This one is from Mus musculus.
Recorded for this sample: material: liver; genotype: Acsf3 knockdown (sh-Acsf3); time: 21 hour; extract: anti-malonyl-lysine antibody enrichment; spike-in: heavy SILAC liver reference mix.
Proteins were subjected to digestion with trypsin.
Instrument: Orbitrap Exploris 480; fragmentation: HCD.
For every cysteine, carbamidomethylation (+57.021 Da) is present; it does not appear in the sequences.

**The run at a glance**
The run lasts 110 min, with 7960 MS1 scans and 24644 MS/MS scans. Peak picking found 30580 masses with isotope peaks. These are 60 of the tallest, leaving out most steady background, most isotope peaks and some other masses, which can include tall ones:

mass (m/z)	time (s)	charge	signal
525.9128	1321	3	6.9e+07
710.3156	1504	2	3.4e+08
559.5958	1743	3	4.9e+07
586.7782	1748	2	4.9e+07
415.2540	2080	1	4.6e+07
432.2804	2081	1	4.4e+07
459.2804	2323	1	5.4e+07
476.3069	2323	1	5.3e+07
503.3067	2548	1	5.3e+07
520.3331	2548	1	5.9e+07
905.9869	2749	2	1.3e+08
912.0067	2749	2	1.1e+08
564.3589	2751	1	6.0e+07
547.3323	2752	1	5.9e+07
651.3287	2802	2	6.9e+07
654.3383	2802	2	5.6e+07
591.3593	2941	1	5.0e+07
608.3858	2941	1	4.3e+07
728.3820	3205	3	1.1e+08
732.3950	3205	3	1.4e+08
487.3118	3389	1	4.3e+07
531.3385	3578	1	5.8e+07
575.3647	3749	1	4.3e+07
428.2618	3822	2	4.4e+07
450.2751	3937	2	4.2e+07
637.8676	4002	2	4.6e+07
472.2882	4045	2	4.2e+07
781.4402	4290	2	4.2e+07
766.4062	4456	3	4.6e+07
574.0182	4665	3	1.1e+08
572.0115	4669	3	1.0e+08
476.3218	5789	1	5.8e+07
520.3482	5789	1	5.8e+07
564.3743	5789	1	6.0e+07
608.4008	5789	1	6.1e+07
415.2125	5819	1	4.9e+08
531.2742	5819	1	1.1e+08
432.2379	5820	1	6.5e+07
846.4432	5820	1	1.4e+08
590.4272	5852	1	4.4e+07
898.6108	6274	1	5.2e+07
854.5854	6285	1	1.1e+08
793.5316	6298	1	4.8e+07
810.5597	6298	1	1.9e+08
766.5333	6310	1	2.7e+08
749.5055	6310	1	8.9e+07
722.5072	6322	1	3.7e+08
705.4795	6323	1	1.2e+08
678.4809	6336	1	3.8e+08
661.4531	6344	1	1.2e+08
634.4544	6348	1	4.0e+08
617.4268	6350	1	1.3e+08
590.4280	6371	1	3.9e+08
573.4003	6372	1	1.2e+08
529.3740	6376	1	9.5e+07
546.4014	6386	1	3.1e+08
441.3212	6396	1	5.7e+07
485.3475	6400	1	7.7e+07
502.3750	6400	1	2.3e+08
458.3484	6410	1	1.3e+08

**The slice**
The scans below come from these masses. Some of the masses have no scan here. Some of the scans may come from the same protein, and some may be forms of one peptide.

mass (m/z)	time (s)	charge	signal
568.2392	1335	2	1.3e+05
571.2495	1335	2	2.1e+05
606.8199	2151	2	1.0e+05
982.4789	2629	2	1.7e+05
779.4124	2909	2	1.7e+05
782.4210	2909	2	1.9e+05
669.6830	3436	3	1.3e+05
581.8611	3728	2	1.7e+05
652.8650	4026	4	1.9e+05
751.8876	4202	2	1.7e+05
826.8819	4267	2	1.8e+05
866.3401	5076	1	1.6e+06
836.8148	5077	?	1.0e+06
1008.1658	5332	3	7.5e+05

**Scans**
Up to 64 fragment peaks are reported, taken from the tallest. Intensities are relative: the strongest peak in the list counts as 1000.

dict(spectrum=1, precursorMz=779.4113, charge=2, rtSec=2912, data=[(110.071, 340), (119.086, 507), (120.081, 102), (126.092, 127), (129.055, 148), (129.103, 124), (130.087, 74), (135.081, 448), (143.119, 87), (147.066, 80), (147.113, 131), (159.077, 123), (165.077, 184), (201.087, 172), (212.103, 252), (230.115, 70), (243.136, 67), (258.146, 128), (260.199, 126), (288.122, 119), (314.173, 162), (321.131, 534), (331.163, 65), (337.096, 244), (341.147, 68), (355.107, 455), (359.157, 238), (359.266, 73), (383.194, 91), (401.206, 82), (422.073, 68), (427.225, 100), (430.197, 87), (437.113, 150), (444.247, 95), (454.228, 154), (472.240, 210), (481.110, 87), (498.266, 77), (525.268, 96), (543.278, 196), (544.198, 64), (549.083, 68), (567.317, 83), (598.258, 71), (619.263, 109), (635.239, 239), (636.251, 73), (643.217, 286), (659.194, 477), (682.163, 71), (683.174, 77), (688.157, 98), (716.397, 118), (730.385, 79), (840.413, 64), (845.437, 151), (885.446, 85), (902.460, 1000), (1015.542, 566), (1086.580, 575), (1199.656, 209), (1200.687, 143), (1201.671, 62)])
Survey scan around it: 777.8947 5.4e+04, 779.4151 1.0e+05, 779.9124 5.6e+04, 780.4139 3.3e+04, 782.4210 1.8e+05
Hits:
#1 ASAELALGENNEVLK (prob. 99%)
Fragment annotation: 129.103 [y1-H2O] | 130.087 [y1-NH3] | 147.113 [y1] | 159.077 [b2] | 212.103 [b3-H2O] | 230.115 [b3] | 260.199 [y2] | 288.122 [SAE internal] | 314.173 [AEL internal] | 331.163 [a4] | 341.147 [b4-H2O] | 359.157 [b4] | 359.266 [y3] | 401.206 [SAEL internal] | 444.247 [a5] | 454.228 [b5-H2O] | 472.240 [b5] | 525.268 [b6-H2O] | 543.278 [b6] | 716.397 [y6] | 845.437 [y7] | 902.460 [y8] | 1015.542 [y9] | 1086.580 [y10] | 1199.656 [y11]

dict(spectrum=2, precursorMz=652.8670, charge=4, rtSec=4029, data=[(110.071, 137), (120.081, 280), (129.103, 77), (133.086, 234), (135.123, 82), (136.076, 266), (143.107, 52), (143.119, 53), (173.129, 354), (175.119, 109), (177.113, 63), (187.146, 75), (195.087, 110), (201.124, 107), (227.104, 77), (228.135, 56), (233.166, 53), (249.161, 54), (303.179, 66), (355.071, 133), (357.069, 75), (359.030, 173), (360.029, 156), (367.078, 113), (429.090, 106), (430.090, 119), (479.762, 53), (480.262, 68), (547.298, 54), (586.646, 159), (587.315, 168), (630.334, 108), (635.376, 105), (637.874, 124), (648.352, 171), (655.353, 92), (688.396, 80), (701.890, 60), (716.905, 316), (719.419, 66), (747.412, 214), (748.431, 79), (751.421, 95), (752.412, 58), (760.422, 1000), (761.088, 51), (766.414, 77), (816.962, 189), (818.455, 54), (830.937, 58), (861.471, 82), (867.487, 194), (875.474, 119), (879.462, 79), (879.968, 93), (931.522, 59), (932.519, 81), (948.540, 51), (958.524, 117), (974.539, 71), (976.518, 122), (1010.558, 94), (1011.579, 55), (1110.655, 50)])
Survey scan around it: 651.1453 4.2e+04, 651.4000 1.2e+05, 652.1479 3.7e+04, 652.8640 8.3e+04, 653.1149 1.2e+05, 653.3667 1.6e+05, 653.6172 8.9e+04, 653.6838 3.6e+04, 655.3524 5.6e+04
Hits:
#1 SGRFVTVQTISGTGALRVGASFLQR (prob. 90%)
Fragment annotation: 120.081 [F immonium] | 173.129 [VT-CO internal] | 175.119 [y1] | 201.124 [VT internal] | 228.135 [VQ internal] | 303.179 [y2] | 479.762 [b9-H2O(2+)] | 547.298 [b5] | 630.334 [b6-H2O] | 637.874 [y12(2+)] | 648.352 [b6] | 688.396 [y13(2+)] | 716.905 [y14(2+)] | 719.419 [a7] | 747.412 [b7] | 751.421 [y15-H2O(2+)] | 760.422 [y15(2+)] | 816.962 [y16(2+)] | 867.487 [y17(2+)] | 875.474 [b8] | 931.522 [y18(2+)] | 958.524 [b9-H2O] | 976.518 [b9]

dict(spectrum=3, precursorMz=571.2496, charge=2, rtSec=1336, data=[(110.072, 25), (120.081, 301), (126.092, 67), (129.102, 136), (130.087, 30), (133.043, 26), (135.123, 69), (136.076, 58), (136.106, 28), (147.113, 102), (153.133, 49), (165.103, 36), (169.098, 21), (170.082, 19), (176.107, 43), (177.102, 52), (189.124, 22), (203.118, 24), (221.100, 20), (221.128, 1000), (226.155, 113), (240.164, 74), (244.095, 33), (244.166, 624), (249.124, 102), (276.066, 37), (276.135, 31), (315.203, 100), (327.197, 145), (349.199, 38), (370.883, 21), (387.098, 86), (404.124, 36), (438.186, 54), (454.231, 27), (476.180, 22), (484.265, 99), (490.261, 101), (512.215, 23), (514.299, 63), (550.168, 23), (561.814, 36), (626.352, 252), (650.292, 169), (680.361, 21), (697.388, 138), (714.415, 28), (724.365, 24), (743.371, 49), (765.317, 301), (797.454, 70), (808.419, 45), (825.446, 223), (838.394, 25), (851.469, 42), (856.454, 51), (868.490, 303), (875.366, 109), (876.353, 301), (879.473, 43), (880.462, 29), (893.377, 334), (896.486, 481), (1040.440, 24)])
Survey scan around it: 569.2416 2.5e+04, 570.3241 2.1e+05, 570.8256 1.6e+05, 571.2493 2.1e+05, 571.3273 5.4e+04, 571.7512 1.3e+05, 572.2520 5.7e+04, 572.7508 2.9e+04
Hits:
#1 TFQDCYSSK(+6.02) (prob. 99%)
Fragment annotation: 120.081 [F immonium] | 133.043 [C(cam) immonium] | 135.123 [y1-H2O] | 136.076 [Y immonium] | 136.106 [y1-NH3] | 153.133 [y1] | 221.128 [a2] | 240.164 [y2] | 244.095 [QD internal] | 249.124 [b2] | 276.066 [DC internal] | 276.135 [FQ internal] | 327.197 [y3] | 404.124 [QDC internal] | 438.186 [y7-H2O(2+)] | 490.261 [y4] | 512.215 [y8-NH3(2+)] | 650.292 [y5] | 765.317 [y6] | 875.366 [y7-H2O] | 876.353 [y7-NH3] | 893.377 [y7] | 1040.440 [y8]

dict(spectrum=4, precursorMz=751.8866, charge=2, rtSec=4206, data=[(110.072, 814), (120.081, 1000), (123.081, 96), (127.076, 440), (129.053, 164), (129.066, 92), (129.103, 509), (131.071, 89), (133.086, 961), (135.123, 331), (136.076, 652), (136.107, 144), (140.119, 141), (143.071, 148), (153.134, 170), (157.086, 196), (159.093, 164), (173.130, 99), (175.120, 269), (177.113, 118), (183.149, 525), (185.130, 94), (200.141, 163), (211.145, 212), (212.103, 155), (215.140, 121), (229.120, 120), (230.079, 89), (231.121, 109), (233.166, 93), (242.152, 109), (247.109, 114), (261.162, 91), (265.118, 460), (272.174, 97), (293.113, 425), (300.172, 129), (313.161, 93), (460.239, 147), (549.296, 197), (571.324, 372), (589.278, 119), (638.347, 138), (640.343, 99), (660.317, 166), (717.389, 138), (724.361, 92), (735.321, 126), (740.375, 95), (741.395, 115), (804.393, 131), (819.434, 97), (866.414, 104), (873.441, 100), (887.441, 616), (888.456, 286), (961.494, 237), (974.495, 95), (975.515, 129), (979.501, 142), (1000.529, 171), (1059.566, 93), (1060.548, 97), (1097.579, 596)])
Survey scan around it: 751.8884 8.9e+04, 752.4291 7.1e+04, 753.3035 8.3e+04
Hits:
#1 EYLPIGGLAEFCK(+6.02) (prob. 99%)
Fragment annotation: 120.081 [F immonium] | 135.123 [y1-H2O] | 136.076 [Y immonium] | 136.107 [y1-NH3] | 153.134 [y1] | 242.152 [GLA internal] | 265.118 [a2] | 293.113 [b2] | 313.161 [y2] | 460.239 [y3] | 549.296 [y10(2+)] | 589.278 [y4] | 660.317 [y5] | 887.441 [y8] | 1000.529 [y9] | 1097.579 [y10]

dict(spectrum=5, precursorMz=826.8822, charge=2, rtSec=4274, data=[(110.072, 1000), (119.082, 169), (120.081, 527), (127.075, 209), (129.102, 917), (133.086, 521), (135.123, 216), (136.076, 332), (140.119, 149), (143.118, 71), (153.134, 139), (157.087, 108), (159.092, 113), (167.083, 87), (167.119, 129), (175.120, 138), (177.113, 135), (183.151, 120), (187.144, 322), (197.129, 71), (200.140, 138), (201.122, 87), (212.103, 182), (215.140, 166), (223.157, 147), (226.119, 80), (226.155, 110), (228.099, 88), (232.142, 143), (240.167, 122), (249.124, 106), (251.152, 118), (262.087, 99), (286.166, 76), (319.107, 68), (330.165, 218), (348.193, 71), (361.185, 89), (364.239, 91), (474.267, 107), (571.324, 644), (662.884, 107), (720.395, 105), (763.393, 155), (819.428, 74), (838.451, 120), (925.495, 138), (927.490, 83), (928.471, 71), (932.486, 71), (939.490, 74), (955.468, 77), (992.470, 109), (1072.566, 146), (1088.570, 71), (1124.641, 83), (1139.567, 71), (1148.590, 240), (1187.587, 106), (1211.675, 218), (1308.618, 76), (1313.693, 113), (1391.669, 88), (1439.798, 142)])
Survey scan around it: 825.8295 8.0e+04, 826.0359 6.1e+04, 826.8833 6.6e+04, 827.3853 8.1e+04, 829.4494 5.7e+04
Hits:
#1 TCGFDFSGALEDISK(+6.02) (prob. 90%)
Fragment annotation: 120.081 [F immonium] | 135.123 [y1-H2O] | 153.134 [y1] | 240.167 [y2] | 262.087 [b2] | 319.107 [b3] | 838.451 [y8] | 925.495 [y9] | 1072.566 [y10] | 1187.587 [y11] | 1391.669 [y13]

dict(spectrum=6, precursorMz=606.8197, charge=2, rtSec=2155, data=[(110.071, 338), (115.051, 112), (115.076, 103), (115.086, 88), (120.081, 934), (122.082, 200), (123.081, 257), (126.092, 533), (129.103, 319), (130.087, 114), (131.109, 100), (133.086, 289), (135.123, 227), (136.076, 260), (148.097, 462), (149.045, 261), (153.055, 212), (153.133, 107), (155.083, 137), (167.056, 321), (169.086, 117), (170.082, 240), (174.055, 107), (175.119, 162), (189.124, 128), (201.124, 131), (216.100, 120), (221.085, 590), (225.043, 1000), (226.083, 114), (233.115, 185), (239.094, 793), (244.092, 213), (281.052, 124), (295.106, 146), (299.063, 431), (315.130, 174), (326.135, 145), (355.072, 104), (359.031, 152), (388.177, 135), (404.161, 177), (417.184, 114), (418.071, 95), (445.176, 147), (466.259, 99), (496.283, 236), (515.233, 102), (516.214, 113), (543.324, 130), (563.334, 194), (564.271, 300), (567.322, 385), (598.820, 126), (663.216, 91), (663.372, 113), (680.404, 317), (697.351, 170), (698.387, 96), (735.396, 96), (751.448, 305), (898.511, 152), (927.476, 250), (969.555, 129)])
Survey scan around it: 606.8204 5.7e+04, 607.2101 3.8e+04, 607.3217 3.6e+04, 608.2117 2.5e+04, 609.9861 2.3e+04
Hits:
#1 QDAFALASQQK(+6.02) (prob. 99%)
Fragment annotation: 120.081 [F immonium] | 135.123 [y1-H2O] | 153.133 [y1] | 216.100 [a2] | 226.083 [b2-H2O] | 244.092 [b2] | 315.130 [b3] | 445.176 [b4-NH3] | 496.283 [y4] | 516.214 [b5-NH3] | 567.322 [y5] | 663.372 [y6-NH3] | 680.404 [y6] | 751.448 [y7] | 898.511 [y8] | 969.555 [y9]

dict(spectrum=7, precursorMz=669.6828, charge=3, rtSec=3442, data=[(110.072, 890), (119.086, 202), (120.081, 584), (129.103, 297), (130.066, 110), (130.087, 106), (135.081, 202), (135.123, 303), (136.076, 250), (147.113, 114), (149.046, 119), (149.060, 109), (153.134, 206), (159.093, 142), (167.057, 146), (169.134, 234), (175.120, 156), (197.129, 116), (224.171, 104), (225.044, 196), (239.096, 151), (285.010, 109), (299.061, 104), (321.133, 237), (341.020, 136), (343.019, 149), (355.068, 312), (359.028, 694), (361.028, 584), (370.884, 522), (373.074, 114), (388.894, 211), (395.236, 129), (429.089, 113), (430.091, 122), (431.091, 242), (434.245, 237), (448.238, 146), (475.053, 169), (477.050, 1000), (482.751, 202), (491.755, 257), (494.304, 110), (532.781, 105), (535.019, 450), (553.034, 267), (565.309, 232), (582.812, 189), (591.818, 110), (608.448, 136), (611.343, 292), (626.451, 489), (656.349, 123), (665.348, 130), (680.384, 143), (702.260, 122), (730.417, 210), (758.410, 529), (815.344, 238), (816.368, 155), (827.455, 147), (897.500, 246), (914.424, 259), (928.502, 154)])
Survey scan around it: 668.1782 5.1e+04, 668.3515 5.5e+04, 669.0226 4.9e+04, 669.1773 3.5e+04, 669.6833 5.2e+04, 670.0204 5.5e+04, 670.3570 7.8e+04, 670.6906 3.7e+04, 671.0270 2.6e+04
Hits:
#1 GCFHAEIVPVTTTVLNDK(+6.02) (prob. 30%)
Fragment annotation: 110.072 [H immonium] | 120.081 [F immonium] | 135.123 [y1-H2O] | 153.134 [y1] | 702.260 [b6] | 815.344 [b7] | 897.500 [y8] | 914.424 [b8]

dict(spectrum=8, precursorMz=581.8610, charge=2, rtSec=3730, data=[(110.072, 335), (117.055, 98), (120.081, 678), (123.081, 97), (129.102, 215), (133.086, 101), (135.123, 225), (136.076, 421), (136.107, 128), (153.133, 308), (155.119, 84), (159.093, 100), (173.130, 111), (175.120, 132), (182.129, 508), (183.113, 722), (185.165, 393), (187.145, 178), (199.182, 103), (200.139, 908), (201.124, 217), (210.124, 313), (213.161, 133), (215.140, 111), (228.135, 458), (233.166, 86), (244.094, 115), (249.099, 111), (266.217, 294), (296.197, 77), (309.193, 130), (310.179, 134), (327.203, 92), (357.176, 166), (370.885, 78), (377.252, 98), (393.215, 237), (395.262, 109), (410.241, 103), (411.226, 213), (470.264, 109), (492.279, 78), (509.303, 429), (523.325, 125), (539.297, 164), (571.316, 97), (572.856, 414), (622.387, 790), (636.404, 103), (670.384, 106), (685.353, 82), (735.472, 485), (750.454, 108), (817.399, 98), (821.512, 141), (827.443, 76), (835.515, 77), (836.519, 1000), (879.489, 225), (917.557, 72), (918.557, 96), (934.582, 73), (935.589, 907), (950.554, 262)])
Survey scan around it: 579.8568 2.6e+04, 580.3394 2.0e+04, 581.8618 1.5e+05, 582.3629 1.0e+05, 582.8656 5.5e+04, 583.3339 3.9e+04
Hits:
#1 QVVTLLNELK(+6.02) (prob. 99%)
Fragment annotation: 135.123 [y1-H2O] | 136.107 [y1-NH3] | 153.133 [y1] | 173.130 [VT-CO internal] | 183.113 [VT-H2O internal] | 187.145 [TL-CO internal] | 200.139 [a2] | 201.124 [VT internal] | 210.124 [b2-H2O] | 215.140 [TL internal] | 228.135 [b2] | 244.094 [NE internal] | 266.217 [y2] | 309.193 [b3-H2O] | 310.179 [b3-NH3] | 327.203 [b3] | 357.176 [LNE internal] | 377.252 [y3-H2O] | 395.262 [y3] | 410.241 [b4-H2O] | 411.226 [b4-NH3] | 470.264 [LLNE internal] | 492.279 [y4-NH3] | 509.303 [y4] | 523.325 [b5-H2O] | 572.856 [precursor-H2O(2+)] | 622.387 [y5] | 636.404 [b6-H2O] | 735.472 [y6] | 750.454 [b7-H2O] | 836.519 [y7] | 879.489 [b8-H2O] | 918.557 [y8-NH3] | 935.589 [y8]

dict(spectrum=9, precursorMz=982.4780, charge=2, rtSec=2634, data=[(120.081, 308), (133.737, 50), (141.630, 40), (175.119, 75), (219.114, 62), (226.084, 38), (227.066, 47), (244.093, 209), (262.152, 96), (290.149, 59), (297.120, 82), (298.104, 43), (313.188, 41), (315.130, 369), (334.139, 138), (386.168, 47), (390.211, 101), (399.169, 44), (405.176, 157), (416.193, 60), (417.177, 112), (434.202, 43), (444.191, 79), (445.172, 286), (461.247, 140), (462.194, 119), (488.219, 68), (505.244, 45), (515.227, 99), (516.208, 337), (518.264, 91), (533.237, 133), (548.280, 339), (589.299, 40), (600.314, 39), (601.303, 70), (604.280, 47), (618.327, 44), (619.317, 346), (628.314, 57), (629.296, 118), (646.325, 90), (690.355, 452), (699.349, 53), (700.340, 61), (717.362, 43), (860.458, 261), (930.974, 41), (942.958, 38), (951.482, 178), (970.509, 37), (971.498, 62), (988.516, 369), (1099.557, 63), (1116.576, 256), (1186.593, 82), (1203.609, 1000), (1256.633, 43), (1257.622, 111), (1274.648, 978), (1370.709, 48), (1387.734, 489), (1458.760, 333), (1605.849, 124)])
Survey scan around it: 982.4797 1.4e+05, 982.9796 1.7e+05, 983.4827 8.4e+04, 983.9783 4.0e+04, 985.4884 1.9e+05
Hits:
#1 QDAFALASQQK(+86.00)AASAQSR (prob. 99%)
Fragment annotation: 120.081 [F immonium] | 175.119 [y1] | 219.114 [AF internal] | 226.084 [b2-H2O] | 227.066 [b2-NH3] | 244.093 [b2] | 262.152 [y2] | 290.149 [AFA internal] | 297.120 [b3-H2O] | 298.104 [b3-NH3] | 315.130 [b3] | 334.139 [DAF internal] | 390.211 [y3] | 405.176 [DAFA internal] | 434.202 [a4] | 444.191 [b4-H2O] | 445.172 [b4-NH3] | 461.247 [y4] | 462.194 [b4] | 505.244 [a5] | 515.227 [b5-H2O] | 516.208 [b5-NH3] | 533.237 [b5] | 548.280 [y5] | 601.303 [y6-H2O] | 618.327 [a6] | 619.317 [y6] | 628.314 [b6-H2O] | 629.296 [b6-NH3] | 646.325 [b6] | 690.355 [y7] | 699.349 [b7-H2O] | 700.340 [b7-NH3] | 717.362 [b7]

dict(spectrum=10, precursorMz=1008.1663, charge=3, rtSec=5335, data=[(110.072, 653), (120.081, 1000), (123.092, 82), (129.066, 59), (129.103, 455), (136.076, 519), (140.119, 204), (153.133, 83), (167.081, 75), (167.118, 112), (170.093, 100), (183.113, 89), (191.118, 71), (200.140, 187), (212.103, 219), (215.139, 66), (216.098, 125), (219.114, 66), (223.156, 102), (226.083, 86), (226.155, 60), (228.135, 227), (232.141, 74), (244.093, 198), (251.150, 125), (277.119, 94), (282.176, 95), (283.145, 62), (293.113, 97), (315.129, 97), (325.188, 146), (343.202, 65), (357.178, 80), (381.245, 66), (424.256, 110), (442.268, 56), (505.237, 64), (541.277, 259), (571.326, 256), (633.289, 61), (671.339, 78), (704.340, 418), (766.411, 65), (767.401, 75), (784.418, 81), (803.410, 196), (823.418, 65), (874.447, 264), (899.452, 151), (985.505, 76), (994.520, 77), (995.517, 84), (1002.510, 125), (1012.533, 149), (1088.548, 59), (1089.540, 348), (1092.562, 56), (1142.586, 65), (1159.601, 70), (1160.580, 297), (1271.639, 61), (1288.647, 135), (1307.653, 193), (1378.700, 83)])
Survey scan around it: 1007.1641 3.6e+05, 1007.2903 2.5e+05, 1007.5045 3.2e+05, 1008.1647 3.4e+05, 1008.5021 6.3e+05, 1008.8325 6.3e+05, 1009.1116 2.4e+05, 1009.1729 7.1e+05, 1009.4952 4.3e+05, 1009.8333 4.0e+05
Hits:
#1 AGLTVNDIDIFEINEAFASQAVYCVEK(+6.02) (prob. 99%)
Fragment annotation: 120.081 [F immonium] | 129.066 [b2] | 136.076 [Y immonium] | 153.133 [y1] | 191.118 [AF-CO internal] | 200.140 [IN-CO internal] | 215.139 [LT internal] | 216.098 [SQ internal] | 219.114 [AF internal] | 226.083 [NE-H2O internal] | 228.135 [IN internal] | 244.093 [NE internal] | 277.119 [FE internal] | 282.176 [y2] | 315.129 [NEA internal] | 325.188 [b4-H2O] | 343.202 [b4] | 357.178 [EIN internal] | 381.245 [y3] | 424.256 [b5-H2O] | 442.268 [b5] | 541.277 [y4] | 671.339 [b7] | 704.340 [y5] | 766.411 [b8-H2O] | 767.401 [b8-NH3] | 784.418 [b8] | 803.410 [y6] | 874.447 [y7] | 899.452 [b9] | 994.520 [b10-H2O] | 995.517 [b10-NH3] | 1002.510 [y8] | 1012.533 [b10] | 1089.540 [y9] | 1142.586 [b11-NH3] | 1159.601 [b11] | 1160.580 [y10] | 1288.647 [b12] | 1307.653 [y11]

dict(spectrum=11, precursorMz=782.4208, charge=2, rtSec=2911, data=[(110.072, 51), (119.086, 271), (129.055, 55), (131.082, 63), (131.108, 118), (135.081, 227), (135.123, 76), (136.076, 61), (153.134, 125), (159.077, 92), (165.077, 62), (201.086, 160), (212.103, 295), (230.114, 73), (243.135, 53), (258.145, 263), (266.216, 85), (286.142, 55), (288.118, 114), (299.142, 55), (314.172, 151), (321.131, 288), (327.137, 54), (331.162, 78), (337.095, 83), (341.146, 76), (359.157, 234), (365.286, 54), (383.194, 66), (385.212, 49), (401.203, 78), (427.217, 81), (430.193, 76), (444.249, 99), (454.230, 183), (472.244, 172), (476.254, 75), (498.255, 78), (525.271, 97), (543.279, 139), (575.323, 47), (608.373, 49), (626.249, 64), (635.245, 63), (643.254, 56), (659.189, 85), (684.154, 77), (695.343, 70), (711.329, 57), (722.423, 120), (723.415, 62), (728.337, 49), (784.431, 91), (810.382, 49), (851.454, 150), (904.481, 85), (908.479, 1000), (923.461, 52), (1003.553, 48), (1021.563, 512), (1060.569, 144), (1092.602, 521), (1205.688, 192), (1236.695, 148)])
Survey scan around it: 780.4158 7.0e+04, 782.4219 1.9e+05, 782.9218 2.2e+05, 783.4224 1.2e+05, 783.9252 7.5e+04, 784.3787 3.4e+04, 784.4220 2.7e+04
Against scan 1, this peptide measures about 6.02 Da heavier. Recurring here: that scan's b2, b3, b4, b5 and b6. Shifted by that mass: scan 1's y1 to 153.134, y2 to 266.216, y3 to 365.286, y6 to 722.423, y7 to 851.454.
Hits:
#1 ASAELALGENNEVLK(+6.02) (prob. 99%)
Fragment annotation: 131.082 [a2] | 135.123 [y1-H2O] | 153.134 [y1] | 159.077 [b2] | 201.086 [AE internal] | 212.103 [b3-H2O] | 230.114 [b3] | 243.135 [EL internal] | 266.216 [y2] | 288.118 [SAE internal] | 314.172 [AEL internal] | 331.162 [a4] | 341.146 [b4-H2O] | 359.157 [b4] | 365.286 [y3] | 385.212 [AELA internal] | 401.203 [SAEL internal] | 444.249 [a5] | 454.230 [b5-H2O] | 472.244 [b5] | 525.271 [b6-H2O] | 543.279 [b6] | 608.373 [y5] | 722.423 [y6] | 851.454 [y7] | 908.479 [y8] | 1003.553 [y9-H2O] | 1021.563 [y9] | 1092.602 [y10] | 1205.688 [y11]

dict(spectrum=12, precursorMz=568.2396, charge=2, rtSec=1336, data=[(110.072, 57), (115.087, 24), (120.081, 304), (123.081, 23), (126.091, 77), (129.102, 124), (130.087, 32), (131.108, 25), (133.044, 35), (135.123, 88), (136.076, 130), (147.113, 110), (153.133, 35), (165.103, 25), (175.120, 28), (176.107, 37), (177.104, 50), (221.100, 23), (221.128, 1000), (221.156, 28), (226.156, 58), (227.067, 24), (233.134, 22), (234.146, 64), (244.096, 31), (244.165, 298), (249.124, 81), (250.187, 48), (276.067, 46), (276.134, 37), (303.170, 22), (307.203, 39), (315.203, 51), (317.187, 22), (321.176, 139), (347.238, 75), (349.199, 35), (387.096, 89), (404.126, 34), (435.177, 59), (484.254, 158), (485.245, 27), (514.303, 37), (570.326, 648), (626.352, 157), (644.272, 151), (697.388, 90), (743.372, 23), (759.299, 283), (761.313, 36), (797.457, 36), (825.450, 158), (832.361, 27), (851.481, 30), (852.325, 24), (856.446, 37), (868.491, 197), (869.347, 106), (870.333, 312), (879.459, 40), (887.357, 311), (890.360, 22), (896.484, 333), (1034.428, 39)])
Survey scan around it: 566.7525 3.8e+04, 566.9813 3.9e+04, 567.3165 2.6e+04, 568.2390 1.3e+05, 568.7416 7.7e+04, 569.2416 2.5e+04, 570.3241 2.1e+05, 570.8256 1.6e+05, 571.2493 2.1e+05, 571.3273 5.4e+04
Against scan 3, this peptide measures about 6.02 Da lighter. Shared peaks include scan 3's b2. Moved by the same mass: scan 3's y1 to 147.113, y2 to 234.146, y3 to 321.176, y5 to 644.272, y6 to 759.299.
Hits:
#1 TFQDCYSSK (prob. 99%)
Fragment annotation: 120.081 [F immonium] | 129.102 [y1-H2O] | 130.087 [y1-NH3] | 133.044 [C(cam) immonium] | 136.076 [Y immonium] | 147.113 [y1] | 221.128 [a2] | 234.146 [y2] | 249.124 [b2] | 276.067 [DC internal] | 276.134 [FQ internal] | 303.170 [y3-H2O] | 321.176 [y3] | 404.126 [QDC internal] | 435.177 [y7-H2O(2+)] | 644.272 [y5] | 759.299 [y6] | 869.347 [y7-H2O] | 870.333 [y7-NH3] | 887.357 [y7] | 1034.428 [y8]

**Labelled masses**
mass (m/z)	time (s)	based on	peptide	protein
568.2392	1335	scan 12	TFQDCYSSK	Echs1
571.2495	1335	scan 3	TFQDCYSSK(+6.02)	Echs1
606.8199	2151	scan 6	QDAFALASQQK(+6.02)	Acaa1b
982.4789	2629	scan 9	QDAFALASQQK(+86.00)AASAQSR	Acaa1b
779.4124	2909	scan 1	ASAELALGENNEVLK	Got2
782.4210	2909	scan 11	ASAELALGENNEVLK(+6.02)	Got2
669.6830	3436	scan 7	GCFHAEIVPVTTTVLNDK(+6.02) (only a guess)	Acaa1b, if the peptide is right
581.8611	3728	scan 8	QVVTLLNELK(+6.02)	Acaa1b (or a close relative)
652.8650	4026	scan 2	SGRFVTVQTISGTGALRVGASFLQR	Got2
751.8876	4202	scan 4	EYLPIGGLAEFCK(+6.02)	Got2
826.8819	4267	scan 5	TCGFDFSGALEDISK(+6.02)	Got2
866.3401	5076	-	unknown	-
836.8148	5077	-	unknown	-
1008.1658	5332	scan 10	AGLTVNDIDIFEINEAFASQAVYCVEK(+6.02)	Acaa1b (or a close relative)

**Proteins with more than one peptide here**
- Scans 1, 2, 4, 5 and 11: 4 peptides of Aspartate aminotransferase, mitochondrial (Got2, P05202). These scans cover residues 95-147 and 186-200 of its 430 residues.
- Scans 6, 8, 9 and 10: 4 peptides of 3-ketoacyl-CoA thiolase B, peroxisomal (Acaa1b, Q8VCH0). These scans cover residues 199-216, 332-358 and 386-395 of its 424 residues. 2 of the peptides could also come from a close relative. Scan 7 may belong here too.